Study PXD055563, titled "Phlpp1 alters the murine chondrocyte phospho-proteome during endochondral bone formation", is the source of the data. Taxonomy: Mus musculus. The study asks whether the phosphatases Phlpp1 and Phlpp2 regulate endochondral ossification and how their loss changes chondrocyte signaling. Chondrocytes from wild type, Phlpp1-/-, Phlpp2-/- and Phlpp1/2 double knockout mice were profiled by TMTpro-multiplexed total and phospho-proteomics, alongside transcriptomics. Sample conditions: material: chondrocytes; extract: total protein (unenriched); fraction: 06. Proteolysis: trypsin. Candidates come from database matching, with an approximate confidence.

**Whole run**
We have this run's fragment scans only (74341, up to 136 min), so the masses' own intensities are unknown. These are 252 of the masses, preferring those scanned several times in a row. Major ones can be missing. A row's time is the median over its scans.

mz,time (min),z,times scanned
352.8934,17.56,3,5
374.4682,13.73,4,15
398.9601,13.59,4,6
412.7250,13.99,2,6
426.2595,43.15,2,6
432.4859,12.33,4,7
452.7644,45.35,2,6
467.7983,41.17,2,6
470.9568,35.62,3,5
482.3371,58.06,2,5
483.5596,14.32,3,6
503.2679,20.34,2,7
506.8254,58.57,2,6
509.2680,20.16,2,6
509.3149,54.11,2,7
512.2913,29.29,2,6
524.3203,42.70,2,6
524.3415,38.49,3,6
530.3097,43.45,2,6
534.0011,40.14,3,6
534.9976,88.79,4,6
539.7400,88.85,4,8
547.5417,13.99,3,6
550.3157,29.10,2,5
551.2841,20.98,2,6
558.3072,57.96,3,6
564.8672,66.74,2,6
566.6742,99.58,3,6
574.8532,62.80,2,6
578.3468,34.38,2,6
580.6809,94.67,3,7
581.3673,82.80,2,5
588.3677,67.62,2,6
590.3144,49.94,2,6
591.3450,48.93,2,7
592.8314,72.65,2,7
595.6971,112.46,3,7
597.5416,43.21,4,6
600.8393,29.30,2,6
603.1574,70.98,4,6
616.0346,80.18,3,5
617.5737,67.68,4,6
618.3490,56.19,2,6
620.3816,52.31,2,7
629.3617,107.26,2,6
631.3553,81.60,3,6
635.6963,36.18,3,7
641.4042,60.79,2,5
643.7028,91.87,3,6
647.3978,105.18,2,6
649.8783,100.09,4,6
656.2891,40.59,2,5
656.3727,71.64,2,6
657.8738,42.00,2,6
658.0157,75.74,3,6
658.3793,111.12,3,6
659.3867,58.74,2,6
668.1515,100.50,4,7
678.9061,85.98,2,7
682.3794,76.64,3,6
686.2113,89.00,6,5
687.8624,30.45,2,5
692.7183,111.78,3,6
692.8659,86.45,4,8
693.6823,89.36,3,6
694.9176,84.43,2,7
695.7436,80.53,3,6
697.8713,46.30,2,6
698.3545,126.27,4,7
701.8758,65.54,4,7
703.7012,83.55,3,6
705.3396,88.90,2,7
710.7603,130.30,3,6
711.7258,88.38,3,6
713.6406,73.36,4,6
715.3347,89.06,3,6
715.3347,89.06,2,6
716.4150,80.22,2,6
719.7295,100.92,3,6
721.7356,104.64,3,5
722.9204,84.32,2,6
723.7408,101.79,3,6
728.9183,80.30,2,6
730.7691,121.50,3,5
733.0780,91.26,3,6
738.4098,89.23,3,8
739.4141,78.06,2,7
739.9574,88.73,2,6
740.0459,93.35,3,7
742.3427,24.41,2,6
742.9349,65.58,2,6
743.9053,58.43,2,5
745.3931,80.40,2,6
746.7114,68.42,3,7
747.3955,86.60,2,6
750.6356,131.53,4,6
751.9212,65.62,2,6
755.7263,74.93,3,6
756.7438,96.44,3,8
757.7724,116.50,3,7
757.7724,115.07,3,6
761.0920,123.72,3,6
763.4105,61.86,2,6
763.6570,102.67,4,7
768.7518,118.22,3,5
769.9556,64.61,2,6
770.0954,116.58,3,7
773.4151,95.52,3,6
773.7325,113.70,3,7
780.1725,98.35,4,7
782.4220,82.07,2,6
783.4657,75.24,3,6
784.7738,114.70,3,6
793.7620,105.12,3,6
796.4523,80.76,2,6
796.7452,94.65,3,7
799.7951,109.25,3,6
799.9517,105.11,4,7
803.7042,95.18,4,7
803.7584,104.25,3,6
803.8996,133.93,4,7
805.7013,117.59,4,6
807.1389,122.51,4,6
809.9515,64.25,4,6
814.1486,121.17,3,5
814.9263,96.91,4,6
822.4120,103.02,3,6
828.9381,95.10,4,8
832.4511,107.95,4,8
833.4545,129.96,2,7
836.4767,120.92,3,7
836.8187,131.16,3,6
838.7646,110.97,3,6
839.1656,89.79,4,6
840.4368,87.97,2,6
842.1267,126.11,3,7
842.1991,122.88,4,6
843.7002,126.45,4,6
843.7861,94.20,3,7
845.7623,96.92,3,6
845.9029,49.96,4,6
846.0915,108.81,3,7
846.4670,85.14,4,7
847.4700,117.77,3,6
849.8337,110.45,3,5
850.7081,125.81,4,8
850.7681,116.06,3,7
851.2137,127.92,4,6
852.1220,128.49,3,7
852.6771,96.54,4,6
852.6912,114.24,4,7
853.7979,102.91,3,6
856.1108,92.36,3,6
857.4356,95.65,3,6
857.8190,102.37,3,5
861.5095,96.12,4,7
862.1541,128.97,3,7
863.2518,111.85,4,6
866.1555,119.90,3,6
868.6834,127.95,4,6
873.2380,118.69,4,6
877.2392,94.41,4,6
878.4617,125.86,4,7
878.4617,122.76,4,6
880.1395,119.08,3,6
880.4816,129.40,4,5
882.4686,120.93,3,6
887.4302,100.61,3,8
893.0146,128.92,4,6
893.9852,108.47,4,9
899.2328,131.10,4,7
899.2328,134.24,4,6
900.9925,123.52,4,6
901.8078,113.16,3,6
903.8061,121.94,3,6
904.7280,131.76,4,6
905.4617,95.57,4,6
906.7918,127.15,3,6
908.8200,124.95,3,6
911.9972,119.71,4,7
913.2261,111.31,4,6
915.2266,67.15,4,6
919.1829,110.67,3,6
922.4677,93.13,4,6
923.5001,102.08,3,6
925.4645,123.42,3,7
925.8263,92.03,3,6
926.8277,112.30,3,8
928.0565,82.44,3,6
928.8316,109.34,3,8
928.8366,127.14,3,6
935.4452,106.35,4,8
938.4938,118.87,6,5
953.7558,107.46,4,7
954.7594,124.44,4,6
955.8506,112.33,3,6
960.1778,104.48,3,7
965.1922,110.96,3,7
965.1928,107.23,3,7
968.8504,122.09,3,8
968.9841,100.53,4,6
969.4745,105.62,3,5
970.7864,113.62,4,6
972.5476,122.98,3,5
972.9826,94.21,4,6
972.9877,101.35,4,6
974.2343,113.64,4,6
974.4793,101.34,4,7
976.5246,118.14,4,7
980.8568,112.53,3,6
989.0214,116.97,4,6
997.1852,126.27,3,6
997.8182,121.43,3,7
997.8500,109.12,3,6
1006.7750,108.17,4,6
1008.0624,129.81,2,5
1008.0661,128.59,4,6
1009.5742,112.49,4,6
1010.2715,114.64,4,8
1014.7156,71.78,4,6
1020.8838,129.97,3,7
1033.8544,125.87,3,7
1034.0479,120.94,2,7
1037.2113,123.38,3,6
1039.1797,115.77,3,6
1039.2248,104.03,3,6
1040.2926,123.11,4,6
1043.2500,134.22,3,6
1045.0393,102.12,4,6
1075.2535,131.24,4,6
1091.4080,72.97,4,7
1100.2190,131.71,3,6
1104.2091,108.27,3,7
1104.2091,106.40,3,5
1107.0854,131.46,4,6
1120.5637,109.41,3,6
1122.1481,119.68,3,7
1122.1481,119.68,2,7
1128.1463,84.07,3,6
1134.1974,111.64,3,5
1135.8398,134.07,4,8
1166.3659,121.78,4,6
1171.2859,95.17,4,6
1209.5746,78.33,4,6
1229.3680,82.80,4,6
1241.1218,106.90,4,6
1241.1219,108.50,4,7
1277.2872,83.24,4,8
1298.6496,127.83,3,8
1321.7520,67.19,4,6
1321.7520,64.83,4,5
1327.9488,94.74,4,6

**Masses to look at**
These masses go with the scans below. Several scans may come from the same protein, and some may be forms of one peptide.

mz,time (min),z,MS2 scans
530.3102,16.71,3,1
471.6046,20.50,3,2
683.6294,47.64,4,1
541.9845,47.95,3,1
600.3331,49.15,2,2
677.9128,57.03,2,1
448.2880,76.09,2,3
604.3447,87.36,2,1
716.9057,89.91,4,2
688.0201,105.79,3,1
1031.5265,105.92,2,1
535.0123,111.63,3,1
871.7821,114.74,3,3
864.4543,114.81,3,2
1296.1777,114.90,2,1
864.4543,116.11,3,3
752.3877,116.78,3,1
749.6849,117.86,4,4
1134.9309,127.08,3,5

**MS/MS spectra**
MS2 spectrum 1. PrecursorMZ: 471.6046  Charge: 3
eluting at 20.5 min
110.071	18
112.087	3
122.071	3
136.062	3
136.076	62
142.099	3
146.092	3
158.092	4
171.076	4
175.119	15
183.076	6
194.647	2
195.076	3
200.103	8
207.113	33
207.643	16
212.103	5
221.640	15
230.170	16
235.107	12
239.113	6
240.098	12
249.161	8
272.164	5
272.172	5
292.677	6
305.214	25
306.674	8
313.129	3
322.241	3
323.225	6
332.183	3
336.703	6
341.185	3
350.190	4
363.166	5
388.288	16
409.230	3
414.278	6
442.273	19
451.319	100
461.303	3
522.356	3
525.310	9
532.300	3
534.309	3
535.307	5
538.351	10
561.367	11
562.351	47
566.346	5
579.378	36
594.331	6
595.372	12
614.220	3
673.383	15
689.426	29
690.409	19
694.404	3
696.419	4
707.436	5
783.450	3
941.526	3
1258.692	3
Match: [+304.2071]-HTSSTGSK[+304.2071], 99%
Protein: Calpastatin (Cast, P51125)
Annotation: 451.32 [y(1)]; 538.35 [y(2)]; 595.37 [y(3)]; 696.42 [y(4)]; 783.45 [y(5)]; 442.27 [b(1)]; 221.64 [b(1)++]; 272.16 [b(2)++]; 525.31 [b(2)-H2O]; 306.67 [b(3)-H2O++]; 350.19 [b(4)-H2O++]; 414.28 [a(1)]; 110.07 [imm. H]; 305.21 [cleaved tag]

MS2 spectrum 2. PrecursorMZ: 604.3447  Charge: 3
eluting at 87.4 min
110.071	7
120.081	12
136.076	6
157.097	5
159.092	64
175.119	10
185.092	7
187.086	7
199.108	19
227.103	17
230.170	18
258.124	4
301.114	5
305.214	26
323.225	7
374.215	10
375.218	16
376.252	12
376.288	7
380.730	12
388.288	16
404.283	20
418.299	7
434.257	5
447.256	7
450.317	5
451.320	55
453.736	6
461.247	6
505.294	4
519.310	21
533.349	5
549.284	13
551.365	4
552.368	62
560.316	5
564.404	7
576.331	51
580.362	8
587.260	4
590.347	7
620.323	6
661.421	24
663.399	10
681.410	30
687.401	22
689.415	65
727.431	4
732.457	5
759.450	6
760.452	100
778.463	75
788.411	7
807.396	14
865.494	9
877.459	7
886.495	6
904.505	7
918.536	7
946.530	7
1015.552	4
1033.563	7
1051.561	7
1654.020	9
Match: [+304.2071]-VDGIAWSPETK[+304.2071], 99%
Protein: Nucleoporin Nup37 (Nup37, Q9CWU9)
Annotation: 451.32 [y(1)]; 552.37 [y(2)]; 681.41 [y(3)]; 778.46 [y(4)]; 865.49 [y(5)]; 404.28 [b(1)]; 519.31 [b(2)]; 576.33 [b(3)]; 689.42 [b(4)]; 760.45 [b(5)]; 946.53 [b(6)]; 1033.56 [b(7)]; 663.40 [y(3)-H2O]; 380.73 [y(4)-H2O++]; 1015.55 [b(7)-H2O]; 376.29 [a(1)]; 661.42 [a(4)]; 732.46 [a(5)]; 918.54 [a(6)]; 157.10 [int SP-CO]; 185.09 [int SP]; 199.11 [int PE-CO]; 227.10 [int PE]; 258.12 [int AW]; 159.09 [imm. W]; 305.21 [cleaved tag]

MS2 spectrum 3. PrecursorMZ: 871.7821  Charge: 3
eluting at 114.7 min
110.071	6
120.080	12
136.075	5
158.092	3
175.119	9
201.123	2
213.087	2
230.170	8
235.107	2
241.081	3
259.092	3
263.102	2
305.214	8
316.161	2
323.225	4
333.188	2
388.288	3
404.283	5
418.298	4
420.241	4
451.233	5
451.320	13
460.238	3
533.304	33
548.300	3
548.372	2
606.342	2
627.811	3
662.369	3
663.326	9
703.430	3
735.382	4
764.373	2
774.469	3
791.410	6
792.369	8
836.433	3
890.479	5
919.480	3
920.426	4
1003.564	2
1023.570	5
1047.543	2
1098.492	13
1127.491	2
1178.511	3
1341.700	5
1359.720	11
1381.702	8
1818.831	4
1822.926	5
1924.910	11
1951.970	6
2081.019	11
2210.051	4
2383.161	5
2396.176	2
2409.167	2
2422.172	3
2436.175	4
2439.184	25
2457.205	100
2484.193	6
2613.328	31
Match: [+304.2071]-VEEEVINDQALQALSDSLGTR with a sodium ion in place of a proton (+21.982 Da); the site is not settled, 90%
Protein: Calpastatin (Cast, P51125)
Annotation: 175.12 [y(1)]; 333.19 [y(3)]; 533.30 [y(5)]; 919.48 [y(9)]; 1047.54 [y(10)]; 1359.72 [y(13)]; 1822.93 [y(17)]; 1951.97 [y(18)]; 2210.05 [y(20)]; 404.28 [b(1)]; 662.37 [b(3)]; 791.41 [b(4)]; 890.48 [b(5)]; 1003.56 [b(6)]; 2081.02 [b(16)]; 158.09 [y(1)-NH3]; 316.16 [y(3)-NH3]; 1341.70 [y(13)-H2O]; 2422.17 [b(20)-NH3]; 2613.33 [prec]; 305.21 [cleaved tag]

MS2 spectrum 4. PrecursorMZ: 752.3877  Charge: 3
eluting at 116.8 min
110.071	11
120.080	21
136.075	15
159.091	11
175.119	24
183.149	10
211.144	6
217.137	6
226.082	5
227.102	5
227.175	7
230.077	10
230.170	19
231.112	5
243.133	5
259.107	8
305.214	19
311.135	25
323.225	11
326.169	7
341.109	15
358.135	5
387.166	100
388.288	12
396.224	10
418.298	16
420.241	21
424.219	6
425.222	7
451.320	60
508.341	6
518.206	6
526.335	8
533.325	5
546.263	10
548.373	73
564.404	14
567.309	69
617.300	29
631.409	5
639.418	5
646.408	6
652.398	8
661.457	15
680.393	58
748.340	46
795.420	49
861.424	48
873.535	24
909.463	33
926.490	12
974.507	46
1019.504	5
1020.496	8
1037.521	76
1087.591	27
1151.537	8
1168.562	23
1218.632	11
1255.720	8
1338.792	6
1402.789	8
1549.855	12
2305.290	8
Match: [+304.2071]-DFIDNQMLLLMAQQDR, 99%
Protein: Protein phosphatase Slingshot homolog 3 (Ssh3, Q8K330)
Annotation: 175.12 [y(1)]; 546.26 [y(4)]; 617.30 [y(5)]; 748.34 [y(6)]; 861.42 [y(7)]; 974.51 [y(8)]; 1087.59 [y(9)]; 1218.63 [y(10)]; 420.24 [b(1)]; 567.31 [b(2)]; 680.39 [b(3)]; 795.42 [b(4)]; 909.46 [b(5)]; 1037.52 [b(6)]; 1168.56 [b(7)]; 1019.50 [b(6)-H2O]; 1020.50 [b(6)-NH3]; 1151.54 [b(7)-NH3]; 652.40 [a(3)]; 227.18 [int LL]; 230.08 [int DN]; 358.14 [int DNQ]; 120.08 [imm. F]; 305.21 [cleaved tag]

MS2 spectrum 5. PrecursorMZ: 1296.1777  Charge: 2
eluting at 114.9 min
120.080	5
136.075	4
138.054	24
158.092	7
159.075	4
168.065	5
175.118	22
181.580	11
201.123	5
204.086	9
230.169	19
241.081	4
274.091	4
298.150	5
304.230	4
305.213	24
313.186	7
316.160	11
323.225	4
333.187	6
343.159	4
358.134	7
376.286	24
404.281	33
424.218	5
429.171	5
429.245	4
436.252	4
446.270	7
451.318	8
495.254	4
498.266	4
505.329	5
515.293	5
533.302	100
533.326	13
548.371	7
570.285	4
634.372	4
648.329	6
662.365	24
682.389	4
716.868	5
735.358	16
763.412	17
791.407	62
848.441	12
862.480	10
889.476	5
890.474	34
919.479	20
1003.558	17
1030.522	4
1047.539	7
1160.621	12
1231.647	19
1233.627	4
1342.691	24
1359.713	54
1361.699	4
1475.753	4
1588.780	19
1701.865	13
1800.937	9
Relative to scan 3, this peptide measures about 21.98 Da lighter. The peaks in common include scan 3's b(5), b(6), y(1), y(3), y(5), y(9), y(10) and y(13). Shifted by that mass: scan 3's y(17) to 1800.94.
Match: [+304.2071]-VEEEVINDQALQALSDSLGTR, 99%
Protein: Calpastatin (Cast, P51125)
Annotation: 175.12 [y(1)]; 333.19 [y(3)]; 446.27 [y(4)]; 533.30 [y(5)]; 648.33 [y(6)]; 735.36 [y(7)]; 848.44 [y(8)]; 919.48 [y(9)]; 1047.54 [y(10)]; 1160.62 [y(11)]; 1231.65 [y(12)]; 1359.71 [y(13)]; 1588.78 [y(15)]; 1701.87 [y(16)]; 1800.94 [y(17)]; 404.28 [b(1)]; 533.33 [b(2)]; 662.37 [b(3)]; 791.41 [b(4)]; 890.47 [b(5)]; 1003.56 [b(6)]; 158.09 [y(1)-NH3]; 316.16 [y(3)-NH3]; 429.25 [y(4)-NH3]; 515.29 [y(5)-H2O]; 376.29 [a(1)]; 505.33 [a(2)]; 634.37 [a(3)]; 763.41 [a(4)]; 862.48 [a(5)]; 159.08 [int GT]; 201.12 [int LS]; 313.19 [int QAL]; 343.16 [int IND]; 358.13 [int NDQ]; 429.17 [int NDQA]; 305.21 [cleaved tag]

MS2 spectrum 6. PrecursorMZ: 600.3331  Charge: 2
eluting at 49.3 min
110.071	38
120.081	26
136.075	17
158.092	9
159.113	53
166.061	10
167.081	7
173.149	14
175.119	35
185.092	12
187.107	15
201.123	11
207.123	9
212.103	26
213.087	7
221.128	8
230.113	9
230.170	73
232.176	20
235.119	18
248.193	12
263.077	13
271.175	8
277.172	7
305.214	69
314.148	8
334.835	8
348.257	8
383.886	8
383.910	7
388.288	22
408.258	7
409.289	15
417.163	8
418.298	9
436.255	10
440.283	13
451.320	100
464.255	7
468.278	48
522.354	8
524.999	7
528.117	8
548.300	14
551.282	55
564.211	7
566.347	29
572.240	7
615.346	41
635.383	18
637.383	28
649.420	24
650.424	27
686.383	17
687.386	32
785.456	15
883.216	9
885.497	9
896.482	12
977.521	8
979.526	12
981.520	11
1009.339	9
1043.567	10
Match: unassigned

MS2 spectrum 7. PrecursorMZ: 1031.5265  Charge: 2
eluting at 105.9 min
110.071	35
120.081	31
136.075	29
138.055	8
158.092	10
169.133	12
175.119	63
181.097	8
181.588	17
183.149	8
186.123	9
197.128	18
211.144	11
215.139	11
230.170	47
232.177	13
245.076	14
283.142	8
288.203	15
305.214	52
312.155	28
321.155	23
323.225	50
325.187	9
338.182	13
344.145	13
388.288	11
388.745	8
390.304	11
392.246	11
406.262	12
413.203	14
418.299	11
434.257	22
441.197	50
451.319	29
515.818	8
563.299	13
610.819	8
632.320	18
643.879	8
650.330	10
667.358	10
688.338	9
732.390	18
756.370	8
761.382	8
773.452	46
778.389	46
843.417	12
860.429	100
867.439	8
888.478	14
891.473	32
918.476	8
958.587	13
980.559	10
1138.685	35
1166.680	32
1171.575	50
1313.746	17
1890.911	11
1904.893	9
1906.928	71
Match: [+304.2071]-EESQIPVDEVFFYR, 99%
Protein: CCAAT/enhancer-binding protein zeta (Cebpz, P53569)
Annotation: 175.12 [y(1)]; 338.18 [y(2)]; 632.32 [y(4)]; 860.43 [y(6)]; 1171.58 [y(9)]; 434.26 [b(1)]; 563.30 [b(2)]; 650.33 [b(3)]; 778.39 [b(4)]; 891.47 [b(5)]; 158.09 [y(1)-NH3]; 321.16 [y(2)-NH3]; 406.26 [a(1)]; 312.16 [int PVD]; 344.15 [int VDE]; 441.20 [int PVDE]; 120.08 [imm. F]; 136.08 [imm. Y]; 305.21 [cleaved tag]

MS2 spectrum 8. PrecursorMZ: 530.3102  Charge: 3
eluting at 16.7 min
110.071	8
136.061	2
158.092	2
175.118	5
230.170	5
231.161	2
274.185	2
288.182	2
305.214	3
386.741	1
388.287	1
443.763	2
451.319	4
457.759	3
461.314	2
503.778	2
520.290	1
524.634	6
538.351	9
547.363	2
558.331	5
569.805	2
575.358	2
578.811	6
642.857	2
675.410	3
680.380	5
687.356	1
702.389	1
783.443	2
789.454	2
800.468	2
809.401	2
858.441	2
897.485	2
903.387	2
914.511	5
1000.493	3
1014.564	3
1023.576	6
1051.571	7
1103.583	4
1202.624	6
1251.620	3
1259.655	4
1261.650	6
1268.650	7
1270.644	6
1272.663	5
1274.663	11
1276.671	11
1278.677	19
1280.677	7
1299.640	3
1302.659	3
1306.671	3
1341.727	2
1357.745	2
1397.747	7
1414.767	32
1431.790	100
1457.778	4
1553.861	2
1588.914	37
Match: [+304.2071]-RNPQNHSK[+304.2071], 99%
Protein: U3 small nucleolar RNA-associated protein 14 homolog A (Utp14a, Q640M1)
Annotation: 451.32 [y(1)]; 538.35 [y(2)]; 675.41 [y(3)]; 789.45 [y(4)]; 1014.56 [y(6)]; 461.31 [b(1)]; 231.16 [b(1)++]; 575.36 [b(2)]; 288.18 [b(2)++]; 800.47 [b(4)]; 914.51 [b(5)]; 457.76 [b(5)++]; 1051.57 [b(6)]; 569.81 [b(7)++]; 558.33 [b(2)-NH3]; 783.44 [b(4)-NH3]; 897.49 [b(5)-NH3]; 547.36 [a(2)]; 1023.58 [a(6)]; 524.63 [prec-NH3+++]; 1588.91 [prec]; 110.07 [imm. H]; 305.21 [cleaved tag]

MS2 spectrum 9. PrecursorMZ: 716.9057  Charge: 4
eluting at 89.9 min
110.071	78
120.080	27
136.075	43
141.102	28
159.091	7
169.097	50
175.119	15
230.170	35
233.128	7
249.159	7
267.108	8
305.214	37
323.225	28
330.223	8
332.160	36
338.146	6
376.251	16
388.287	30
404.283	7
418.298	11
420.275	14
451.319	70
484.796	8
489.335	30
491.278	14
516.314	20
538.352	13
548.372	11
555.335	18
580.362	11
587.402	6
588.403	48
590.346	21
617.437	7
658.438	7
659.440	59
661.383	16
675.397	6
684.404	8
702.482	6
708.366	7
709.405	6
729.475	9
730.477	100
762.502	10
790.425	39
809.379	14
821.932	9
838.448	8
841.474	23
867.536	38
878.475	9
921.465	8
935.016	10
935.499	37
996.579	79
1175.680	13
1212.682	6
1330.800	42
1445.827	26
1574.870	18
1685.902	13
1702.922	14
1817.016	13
Match: [+304.2071]-ALVAAHELLC[+57.0215]DK[+304.2071]PEEEK[+304.2071], 99%
Protein: CCAAT/enhancer-binding protein zeta (Cebpz, P53569)
Annotation: 451.32 [y(1)]; 580.36 [y(2)]; 709.41 [y(3)]; 838.45 [y(4)]; 935.50 [y(5)]; 684.40 [y(6)++]; 821.93 [y(8)++]; 878.48 [y(9)++]; 935.02 [y(10)++]; 376.25 [b(1)]; 489.34 [b(2)]; 588.40 [b(3)]; 659.44 [b(4)]; 730.48 [b(5)]; 867.54 [b(6)]; 996.58 [b(7)]; 555.34 [b(8)++]; 675.40 [y(6)-H2O++]; 702.48 [a(5)]; 267.11 [int HE]; 338.15 [int AHE]; 708.37 [int C[+57.0215]DK[+304.2071]]; 110.07 [imm. H]; 305.21 [cleaved tag]

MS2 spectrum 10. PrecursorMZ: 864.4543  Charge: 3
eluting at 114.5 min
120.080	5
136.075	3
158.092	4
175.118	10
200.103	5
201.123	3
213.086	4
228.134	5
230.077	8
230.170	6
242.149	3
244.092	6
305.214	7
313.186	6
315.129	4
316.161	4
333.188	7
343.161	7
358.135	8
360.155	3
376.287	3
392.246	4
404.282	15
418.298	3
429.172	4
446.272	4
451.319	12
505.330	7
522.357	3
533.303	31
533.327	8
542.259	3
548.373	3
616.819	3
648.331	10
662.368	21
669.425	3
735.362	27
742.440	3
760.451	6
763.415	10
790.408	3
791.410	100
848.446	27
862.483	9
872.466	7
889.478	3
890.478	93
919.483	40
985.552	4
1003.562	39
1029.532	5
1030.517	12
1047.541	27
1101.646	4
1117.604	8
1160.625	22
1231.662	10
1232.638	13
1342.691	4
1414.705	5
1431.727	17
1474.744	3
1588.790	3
The same neutral mass as scan 5, at another charge and at about the same time. The peaks in common include scan 5's y(6), y(7), y(8), y(9), y(10), y(11), y(12) and y(15).
Match: [+304.2071]-VEEEVINDQALQALSDSLGTR, 99%
Protein: Calpastatin (Cast, P51125)
Annotation: 175.12 [y(1)]; 333.19 [y(3)]; 446.27 [y(4)]; 533.30 [y(5)]; 648.33 [y(6)]; 735.36 [y(7)]; 848.45 [y(8)]; 919.48 [y(9)]; 1047.54 [y(10)]; 1160.63 [y(11)]; 1231.66 [y(12)]; 1474.74 [y(14)]; 1588.79 [y(15)]; 404.28 [b(1)]; 533.33 [b(2)]; 662.37 [b(3)]; 791.41 [b(4)]; 890.48 [b(5)]; 1003.56 [b(6)]; 1117.60 [b(7)]; 1232.64 [b(8)]; 1431.73 [b(10)]; 158.09 [y(1)-NH3]; 316.16 [y(3)-NH3]; 1029.53 [y(10)-H2O]; 1030.52 [y(10)-NH3]; 872.47 [b(5)-H2O]; 985.55 [b(6)-H2O]; 1342.69 [b(9)-H2O]; 1414.71 [b(10)-NH3]; 376.29 [a(1)]; 505.33 [a(2)]; 763.42 [a(4)]; 862.48 [a(5)]; 200.10 [int QA]; 201.12 [int LS]; 228.13 [int IN]; 230.08 [int ND]; 242.15 [int LQ]; 244.09 [int DQ]; 313.19 [int QAL]; 315.13 [int DQA]; 343.16 [int IND]; 358.14 [int NDQ]; 429.17 [int NDQA]; 305.21 [cleaved tag]

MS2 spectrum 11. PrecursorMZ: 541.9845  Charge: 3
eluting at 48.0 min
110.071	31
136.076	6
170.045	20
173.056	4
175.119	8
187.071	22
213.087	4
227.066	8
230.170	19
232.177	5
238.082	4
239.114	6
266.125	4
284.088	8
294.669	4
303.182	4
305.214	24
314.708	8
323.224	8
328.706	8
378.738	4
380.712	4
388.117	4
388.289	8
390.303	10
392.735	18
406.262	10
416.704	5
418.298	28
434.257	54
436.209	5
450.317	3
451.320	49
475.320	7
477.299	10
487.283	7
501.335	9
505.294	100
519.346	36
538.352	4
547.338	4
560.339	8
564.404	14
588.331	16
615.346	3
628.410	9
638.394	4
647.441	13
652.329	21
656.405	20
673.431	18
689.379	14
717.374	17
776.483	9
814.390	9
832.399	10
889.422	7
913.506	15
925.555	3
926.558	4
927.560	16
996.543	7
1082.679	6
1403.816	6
Match: [+304.2071]-ITHQEM[+15.9949]IK[+304.2071], 99%
Protein: Methylthioribulose-1-phosphate dehydratase (Apip, Q9WVQ5)
Annotation: 451.32 [y(1)]; 564.40 [y(2)]; 418.30 [b(1)]; 519.35 [b(2)]; 656.41 [b(3)]; 328.71 [b(3)++]; 392.74 [b(4)++]; 913.51 [b(5)]; 647.44 [y(3)-CH4SO]; 776.48 [y(4)-CH4SO]; 501.34 [b(2)-H2O]; 638.39 [b(3)-H2O]; 996.54 [b(6)-CH4SO]; 390.30 [a(1)]; 628.41 [a(3)]; 110.07 [imm. H]; 305.21 [cleaved tag]

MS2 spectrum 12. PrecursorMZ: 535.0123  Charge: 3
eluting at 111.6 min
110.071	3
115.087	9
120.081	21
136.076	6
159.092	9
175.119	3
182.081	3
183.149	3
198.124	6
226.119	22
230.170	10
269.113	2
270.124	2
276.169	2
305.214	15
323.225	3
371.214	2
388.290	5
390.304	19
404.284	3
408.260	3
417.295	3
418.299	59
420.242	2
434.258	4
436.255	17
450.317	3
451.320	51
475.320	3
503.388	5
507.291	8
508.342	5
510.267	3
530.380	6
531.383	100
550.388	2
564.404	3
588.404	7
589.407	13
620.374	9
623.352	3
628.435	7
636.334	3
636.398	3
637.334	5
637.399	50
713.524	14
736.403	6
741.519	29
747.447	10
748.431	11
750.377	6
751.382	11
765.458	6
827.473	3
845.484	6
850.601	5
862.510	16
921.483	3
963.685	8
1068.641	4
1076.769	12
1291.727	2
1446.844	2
Match: [+304.2071]-IIPLPQWK[+304.2071], 99%
Protein: SAGA-associated factor 29 (Sgf29, Q9DA08)
Annotation: 451.32 [y(1)]; 637.40 [y(2)]; 765.46 [y(3)]; 862.51 [y(4)]; 418.30 [b(1)]; 531.38 [b(2)]; 628.44 [b(3)]; 741.52 [b(4)]; 620.37 [y(2)-NH3]; 747.45 [y(3)-H2O]; 748.43 [y(3)-NH3]; 845.48 [y(4)-NH3]; 390.30 [a(1)]; 503.39 [a(2)]; 713.52 [a(4)]; 198.12 [int PQ-CO]; 226.12 [int PQ]; 436.26 [int PLPQ]; 159.09 [imm. W]; 305.21 [cleaved tag]

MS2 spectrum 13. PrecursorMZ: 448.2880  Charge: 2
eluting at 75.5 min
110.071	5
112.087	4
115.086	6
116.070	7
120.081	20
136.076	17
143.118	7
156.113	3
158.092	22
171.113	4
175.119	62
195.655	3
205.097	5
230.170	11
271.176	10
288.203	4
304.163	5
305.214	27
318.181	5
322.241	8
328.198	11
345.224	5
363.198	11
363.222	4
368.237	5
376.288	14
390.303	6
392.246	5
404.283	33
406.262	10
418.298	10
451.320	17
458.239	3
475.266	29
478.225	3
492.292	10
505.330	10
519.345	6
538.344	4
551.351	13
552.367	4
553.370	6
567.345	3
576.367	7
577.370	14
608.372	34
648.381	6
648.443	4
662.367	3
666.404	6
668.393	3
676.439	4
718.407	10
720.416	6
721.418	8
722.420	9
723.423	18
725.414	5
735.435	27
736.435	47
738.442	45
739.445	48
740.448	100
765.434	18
Match: no peptide assigned

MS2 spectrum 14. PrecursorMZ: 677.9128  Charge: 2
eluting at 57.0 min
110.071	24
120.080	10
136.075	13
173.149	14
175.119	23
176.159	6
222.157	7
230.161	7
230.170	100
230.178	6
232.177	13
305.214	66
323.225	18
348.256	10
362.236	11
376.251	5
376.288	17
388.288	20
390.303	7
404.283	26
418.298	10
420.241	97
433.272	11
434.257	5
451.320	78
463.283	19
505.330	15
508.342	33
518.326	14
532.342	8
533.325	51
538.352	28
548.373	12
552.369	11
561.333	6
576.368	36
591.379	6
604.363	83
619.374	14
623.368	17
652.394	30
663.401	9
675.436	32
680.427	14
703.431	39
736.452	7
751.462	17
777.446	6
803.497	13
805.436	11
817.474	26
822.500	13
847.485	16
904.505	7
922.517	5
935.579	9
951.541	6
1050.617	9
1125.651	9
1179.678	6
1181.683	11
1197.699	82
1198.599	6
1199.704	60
Match: [+304.2071]-DLAVNSK[+304.2071], 99%
Protein: CCAAT/enhancer-binding protein zeta (Cebpz, P53569)
Annotation: 451.32 [y(1)]; 538.35 [y(2)]; 652.39 [y(3)]; 751.46 [y(4)]; 822.50 [y(5)]; 935.58 [y(6)]; 420.24 [b(1)]; 533.33 [b(2)]; 604.36 [b(3)]; 703.43 [b(4)]; 817.47 [b(5)]; 904.51 [b(6)]; 505.33 [a(2)]; 576.37 [a(3)]; 675.44 [a(4)]; 305.21 [cleaved tag]

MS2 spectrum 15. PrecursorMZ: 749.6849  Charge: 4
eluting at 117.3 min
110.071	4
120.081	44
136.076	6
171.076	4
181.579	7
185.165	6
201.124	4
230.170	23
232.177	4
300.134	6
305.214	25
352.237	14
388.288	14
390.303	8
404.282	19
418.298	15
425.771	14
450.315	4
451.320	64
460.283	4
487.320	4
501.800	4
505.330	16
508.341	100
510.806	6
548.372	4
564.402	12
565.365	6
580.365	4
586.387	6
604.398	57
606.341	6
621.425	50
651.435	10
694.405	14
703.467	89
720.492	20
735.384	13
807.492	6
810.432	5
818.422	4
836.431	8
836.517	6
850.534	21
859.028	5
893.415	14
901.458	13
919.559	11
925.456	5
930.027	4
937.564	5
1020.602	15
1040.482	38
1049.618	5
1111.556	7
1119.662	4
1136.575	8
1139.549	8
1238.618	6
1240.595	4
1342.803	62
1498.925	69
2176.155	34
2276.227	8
Match: [+304.2071]-VTVVFSTVFK[+304.2071]DDDDVVIGK[+304.2071], 99%
Protein: Actin-related protein 2/3 complex subunit 2 (Arpc2, Q9CVB6)
Annotation: 451.32 [y(1)]; 508.34 [y(2)]; 621.43 [y(3)]; 720.49 [y(4)]; 1049.62 [y(7)]; 930.03 [y(11)++]; 404.28 [b(1)]; 505.33 [b(2)]; 604.40 [b(3)]; 703.47 [b(4)]; 850.53 [b(5)]; 937.56 [b(6)]; 859.03 [b(10)++]; 2276.23 [b(15)]; 352.24 [y(4)-NH3++]; 487.32 [b(2)-H2O]; 586.39 [b(3)-H2O]; 919.56 [b(6)-H2O]; 1020.60 [b(7)-H2O]; 1119.66 [b(8)-H2O]; 201.12 [int TV]; 810.43 [int FK[+304.2071]DD]; 120.08 [imm. F]; 305.21 [cleaved tag]

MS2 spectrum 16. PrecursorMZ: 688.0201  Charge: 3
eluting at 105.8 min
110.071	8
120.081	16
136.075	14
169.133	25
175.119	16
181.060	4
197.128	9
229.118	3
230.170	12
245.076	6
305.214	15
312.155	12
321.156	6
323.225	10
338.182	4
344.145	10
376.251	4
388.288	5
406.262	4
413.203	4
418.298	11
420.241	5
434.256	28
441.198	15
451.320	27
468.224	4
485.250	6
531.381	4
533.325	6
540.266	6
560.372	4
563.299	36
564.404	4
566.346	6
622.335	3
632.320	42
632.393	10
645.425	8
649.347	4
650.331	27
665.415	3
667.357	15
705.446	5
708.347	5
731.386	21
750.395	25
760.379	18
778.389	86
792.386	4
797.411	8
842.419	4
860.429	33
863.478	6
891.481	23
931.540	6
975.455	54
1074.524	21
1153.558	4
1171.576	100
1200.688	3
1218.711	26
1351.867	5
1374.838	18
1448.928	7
Same neutral mass as scan 7, in a different charge state and at about the same time. The peaks in common include scan 7's b(3), b(4), b(5), y(1), y(2), y(4), y(6) and y(9).
Match: [+304.2071]-EESQIPVDEVFFYR, 99%
Protein: CCAAT/enhancer-binding protein zeta (Cebpz, P53569)
Annotation: 175.12 [y(1)]; 338.18 [y(2)]; 485.25 [y(3)]; 632.32 [y(4)]; 731.39 [y(5)]; 860.43 [y(6)]; 975.46 [y(7)]; 1074.52 [y(8)]; 1171.58 [y(9)]; 434.26 [b(1)]; 563.30 [b(2)]; 650.33 [b(3)]; 778.39 [b(4)]; 891.48 [b(5)]; 321.16 [y(2)-NH3]; 468.22 [y(3)-NH3]; 842.42 [y(6)-H2O]; 1153.56 [y(9)-H2O]; 760.38 [b(4)-H2O]; 406.26 [a(1)]; 622.34 [a(3)]; 750.40 [a(4)]; 863.48 [a(5)]; 169.13 [int PV-CO]; 197.13 [int PV]; 229.12 [int EV]; 245.08 [int DE]; 312.16 [int PVD]; 344.15 [int VDE]; 441.20 [int PVDE]; 540.27 [int PVDEV]; 120.08 [imm. F]; 136.08 [imm. Y]; 305.21 [cleaved tag]

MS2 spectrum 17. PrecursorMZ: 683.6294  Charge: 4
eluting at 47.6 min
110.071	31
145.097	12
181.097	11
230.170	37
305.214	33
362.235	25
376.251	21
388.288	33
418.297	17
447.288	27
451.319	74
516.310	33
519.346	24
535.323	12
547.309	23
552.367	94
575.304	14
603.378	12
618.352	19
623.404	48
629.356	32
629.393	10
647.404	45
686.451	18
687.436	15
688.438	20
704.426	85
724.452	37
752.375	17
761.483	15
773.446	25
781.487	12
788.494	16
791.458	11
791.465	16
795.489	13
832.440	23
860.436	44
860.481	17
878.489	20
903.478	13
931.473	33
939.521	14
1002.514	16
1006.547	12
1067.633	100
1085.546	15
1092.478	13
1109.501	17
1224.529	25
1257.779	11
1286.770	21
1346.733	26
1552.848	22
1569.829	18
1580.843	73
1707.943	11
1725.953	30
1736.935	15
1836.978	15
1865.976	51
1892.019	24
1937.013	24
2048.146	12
Match: [+304.2071]-AASLGSSQPSRPHVGEAATATK[+304.2071], 99%
Protein: Calpastatin (Cast, P51125)
Annotation: 451.32 [y(1)]; 552.37 [y(2)]; 623.40 [y(3)]; 724.45 [y(4)]; 795.49 [y(5)]; 1725.95 [y(14)]; 376.25 [b(1)]; 447.29 [b(2)]; 647.40 [b(4)]; 704.43 [b(5)]; 791.46 [b(6)]; 878.49 [b(7)]; 1006.55 [b(8)]; 1346.73 [b(11)]; 1580.84 [b(13)]; 1736.94 [b(15)]; 1865.98 [b(16)]; 1937.01 [b(17)]; 1707.94 [y(14)-H2O]; 1836.98 [y(15)-NH3]; 516.31 [b(3)-H2O]; 629.39 [b(4)-H2O]; 773.45 [b(6)-H2O]; 860.48 [b(7)-H2O]; 1552.85 [a(13)]; 575.30 [int PSRPH]; 110.07 [imm. H]; 305.21 [cleaved tag]

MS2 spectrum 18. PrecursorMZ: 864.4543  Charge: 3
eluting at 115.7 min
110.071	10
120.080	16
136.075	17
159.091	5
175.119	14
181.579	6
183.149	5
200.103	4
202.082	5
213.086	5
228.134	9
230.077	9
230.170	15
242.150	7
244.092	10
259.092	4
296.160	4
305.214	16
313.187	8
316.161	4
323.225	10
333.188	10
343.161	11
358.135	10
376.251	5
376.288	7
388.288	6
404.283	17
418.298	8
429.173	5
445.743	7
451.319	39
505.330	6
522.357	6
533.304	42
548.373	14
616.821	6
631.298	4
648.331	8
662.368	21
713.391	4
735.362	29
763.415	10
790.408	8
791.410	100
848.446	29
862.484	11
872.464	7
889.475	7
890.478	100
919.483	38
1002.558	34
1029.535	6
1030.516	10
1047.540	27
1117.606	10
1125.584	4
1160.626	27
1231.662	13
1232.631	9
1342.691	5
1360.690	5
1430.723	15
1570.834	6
Same precursor as scan 10. The peaks in common include that scan's y(5), y(6), y(7), y(8), y(9), y(10), y(11) and y(12).
Match: [+304.2071]-VEEEVINDQALQALSDSLGTR, 99%
Protein: Calpastatin (Cast, P51125)
Annotation: 175.12 [y(1)]; 333.19 [y(3)]; 533.30 [y(5)]; 648.33 [y(6)]; 735.36 [y(7)]; 848.45 [y(8)]; 919.48 [y(9)]; 1047.54 [y(10)]; 1160.63 [y(11)]; 1231.66 [y(12)]; 404.28 [b(1)]; 662.37 [b(3)]; 791.41 [b(4)]; 890.48 [b(5)]; 1117.61 [b(7)]; 1232.63 [b(8)]; 1360.69 [b(9)]; 316.16 [y(3)-NH3]; 631.30 [y(6)-NH3]; 1029.54 [y(10)-H2O]; 1030.52 [y(10)-NH3]; 872.46 [b(5)-H2O]; 1342.69 [b(9)-H2O]; 376.29 [a(1)]; 505.33 [a(2)]; 763.42 [a(4)]; 862.48 [a(5)]; 200.10 [int QA]; 202.08 [int ND-CO]; 228.13 [int IN]; 230.08 [int ND]; 242.15 [int LQ]; 244.09 [int DQ]; 259.09 [int EE]; 313.19 [int QAL]; 343.16 [int IND]; 358.14 [int NDQ]; 429.17 [int NDQA]; 305.21 [cleaved tag]

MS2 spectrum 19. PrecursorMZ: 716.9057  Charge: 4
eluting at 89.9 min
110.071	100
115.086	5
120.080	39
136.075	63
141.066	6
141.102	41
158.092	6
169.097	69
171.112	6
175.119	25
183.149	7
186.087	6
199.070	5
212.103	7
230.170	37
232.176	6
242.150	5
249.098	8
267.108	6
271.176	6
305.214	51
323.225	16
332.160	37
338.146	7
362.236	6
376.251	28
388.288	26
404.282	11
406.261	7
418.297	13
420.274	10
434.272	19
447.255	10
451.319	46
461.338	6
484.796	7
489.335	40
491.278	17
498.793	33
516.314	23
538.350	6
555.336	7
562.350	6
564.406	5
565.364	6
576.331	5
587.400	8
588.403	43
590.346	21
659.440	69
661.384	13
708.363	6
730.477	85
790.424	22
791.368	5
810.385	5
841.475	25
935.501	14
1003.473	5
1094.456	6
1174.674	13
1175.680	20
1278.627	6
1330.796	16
The same precursor as scan 9 and at about the same time. Shared peaks include scan 9's b(1), b(2), b(3), b(4), b(5), b(8)++, y(1) and y(5).
Match: [+304.2071]-ALVAAHELLC[+57.0215]DK[+304.2071]PEEEK[+304.2071], 99%
Protein: CCAAT/enhancer-binding protein zeta (Cebpz, P53569)
Annotation: 451.32 [y(1)]; 935.50 [y(5)]; 376.25 [b(1)]; 489.34 [b(2)]; 588.40 [b(3)]; 659.44 [b(4)]; 730.48 [b(5)]; 434.27 [b(6)++]; 498.79 [b(7)++]; 555.34 [b(8)++]; 562.35 [y(2)-H2O]; 461.34 [a(2)]; 242.15 [int VAA]; 338.15 [int AHE]; 708.36 [int C[+57.0215]DK[+304.2071]]; 110.07 [imm. H]; 305.21 [cleaved tag]

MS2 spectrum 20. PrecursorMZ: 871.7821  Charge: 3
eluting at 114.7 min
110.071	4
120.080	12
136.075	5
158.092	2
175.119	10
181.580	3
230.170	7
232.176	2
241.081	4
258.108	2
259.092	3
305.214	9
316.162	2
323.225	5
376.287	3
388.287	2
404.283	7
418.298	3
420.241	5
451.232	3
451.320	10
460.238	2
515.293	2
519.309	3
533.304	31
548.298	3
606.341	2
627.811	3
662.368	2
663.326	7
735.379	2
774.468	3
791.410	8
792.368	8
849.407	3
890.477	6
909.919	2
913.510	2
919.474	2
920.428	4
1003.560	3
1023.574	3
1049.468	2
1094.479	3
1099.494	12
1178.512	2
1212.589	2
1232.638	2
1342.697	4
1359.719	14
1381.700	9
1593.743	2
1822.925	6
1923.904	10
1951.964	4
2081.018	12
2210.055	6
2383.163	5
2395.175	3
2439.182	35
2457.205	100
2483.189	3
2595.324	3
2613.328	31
Match: [+304.2071]-VEEEVINDQALQALSDSLGTR with a sodium ion in place of a proton (+21.982 Da); the site is not settled, 40%
Protein: Calpastatin (Cast, P51125), if the peptide is right
Annotation: 175.12 [y(1)]; 533.30 [y(5)]; 919.47 [y(9)]; 1359.72 [y(13)]; 1822.93 [y(17)]; 1951.96 [y(18)]; 2210.06 [y(20)]; 404.28 [b(1)]; 662.37 [b(3)]; 791.41 [b(4)]; 890.48 [b(5)]; 1003.56 [b(6)]; 2081.02 [b(16)]; 158.09 [y(1)-NH3]; 316.16 [y(3)-NH3]; 515.29 [y(5)-H2O]; 1342.70 [y(13)-NH3]; 1593.74 [y(15)-NH3]; 376.29 [a(1)]; 2613.33 [prec]; 305.21 [cleaved tag]

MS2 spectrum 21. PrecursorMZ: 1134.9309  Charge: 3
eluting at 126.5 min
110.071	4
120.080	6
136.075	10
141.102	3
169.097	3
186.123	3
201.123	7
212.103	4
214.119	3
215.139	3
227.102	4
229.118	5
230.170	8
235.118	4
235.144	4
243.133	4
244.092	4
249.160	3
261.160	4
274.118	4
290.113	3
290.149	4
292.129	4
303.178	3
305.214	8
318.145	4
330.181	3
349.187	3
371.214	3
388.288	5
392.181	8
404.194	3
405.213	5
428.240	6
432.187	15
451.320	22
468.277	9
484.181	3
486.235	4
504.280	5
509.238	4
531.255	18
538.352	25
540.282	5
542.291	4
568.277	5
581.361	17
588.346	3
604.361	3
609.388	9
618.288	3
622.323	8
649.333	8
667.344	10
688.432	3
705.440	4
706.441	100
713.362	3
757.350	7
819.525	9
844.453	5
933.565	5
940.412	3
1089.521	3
Match: VYGSFLVNPEPGYNVSLLYDLENLPASK[+304.2071], 90%
Protein: Actin-related protein 2/3 complex subunit 2 (Arpc2, Q9CVB6)
Annotation: 451.32 [y(1)]; 538.35 [y(2)]; 609.39 [y(3)]; 706.44 [y(4)]; 819.53 [y(5)]; 933.57 [y(6)]; 588.35 [y(8)++]; 667.34 [b(6)]; 688.43 [y(4)-H2O]; 649.33 [b(6)-H2O]; 1089.52 [b(10)-NH3]; 235.14 [a(2)]; 141.10 [int PA-CO]; 169.10 [int PA]; 186.12 [int VN-CO]; 201.12 [int SL]; 212.10 [int NP]; 214.12 [int VN]; 215.14 [int LE-CO]; 227.10 [int PE]; 229.12 [int DL]; 243.13 [int LE]; 244.09 [int EN]; 261.16 [int FL]; 274.12 [int GSF-H2O]; 292.13 [int GSF]; 318.15 [int PGY]; 392.18 [int LYD]; 405.21 [int GSFL]; 432.19 [int PGYN]; 531.26 [int PGYNV]; 618.29 [int PGYNVS]; 120.08 [imm. F]; 136.08 [imm. Y]; 305.21 [cleaved tag]

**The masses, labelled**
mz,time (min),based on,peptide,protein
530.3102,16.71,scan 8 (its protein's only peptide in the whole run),[+304.2071]-RNPQNHSK[+304.2071],Utp14a (rests on one peptide)
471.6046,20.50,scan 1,[+304.2071]-HTSSTGSK[+304.2071],Cast
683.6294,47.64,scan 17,[+304.2071]-AASLGSSQPSRPHVGEAATATK[+304.2071],Cast
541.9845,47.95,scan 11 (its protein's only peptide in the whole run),[+304.2071]-ITHQEM[+15.9949]IK[+304.2071],Apip (rests on one peptide)
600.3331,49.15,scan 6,unknown,-
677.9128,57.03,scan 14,[+304.2071]-DLAVNSK[+304.2071],Cebpz
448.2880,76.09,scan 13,unknown,-
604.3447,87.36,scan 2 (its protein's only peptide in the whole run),[+304.2071]-VDGIAWSPETK[+304.2071],Nup37 (rests on one peptide)
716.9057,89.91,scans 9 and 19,[+304.2071]-ALVAAHELLC[+57.0215]DK[+304.2071]PEEEK[+304.2071],Cebpz
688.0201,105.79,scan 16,[+304.2071]-EESQIPVDEVFFYR,Cebpz
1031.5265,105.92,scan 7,[+304.2071]-EESQIPVDEVFFYR,Cebpz
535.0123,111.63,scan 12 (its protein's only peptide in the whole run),[+304.2071]-IIPLPQWK[+304.2071],Sgf29 (rests on one peptide)
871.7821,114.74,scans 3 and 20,[+304.2071]-VEEEVINDQALQALSDSLGTR + a sodium ion in place of a proton (+21.982 Da) (site open),Cast
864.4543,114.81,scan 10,[+304.2071]-VEEEVINDQALQALSDSLGTR,Cast
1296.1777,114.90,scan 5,[+304.2071]-VEEEVINDQALQALSDSLGTR,Cast
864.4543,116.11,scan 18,[+304.2071]-VEEEVINDQALQALSDSLGTR,Cast
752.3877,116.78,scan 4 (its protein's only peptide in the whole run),[+304.2071]-DFIDNQMLLLMAQQDR,Ssh3 (rests on one peptide)
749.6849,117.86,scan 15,[+304.2071]-VTVVFSTVFK[+304.2071]DDDDVVIGK[+304.2071],Arpc2
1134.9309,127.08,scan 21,VYGSFLVNPEPGYNVSLLYDLENLPASK[+304.2071],Arpc2

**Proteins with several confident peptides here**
- Scans 1, 3, 5, 10, 17 and 18: 3 peptides of Calpastatin (Cast, P51125). These scans cover residues 49-70, 147-154 and 361-381 of its 788 residues. Scan 20 may belong here too.
- Scans 7, 9, 14, 16 and 19: 3 peptides of CCAAT/enhancer-binding protein zeta (Cebpz, P53569). These scans cover residues 365-381, 792-798 and 804-817 of its 1052 residues.
- Scans 15 and 21: 2 peptides of Actin-related protein 2/3 complex subunit 2 (Arpc2, Q9CVB6). These scans cover residues 79-106 and 161-179 of its 300 residues.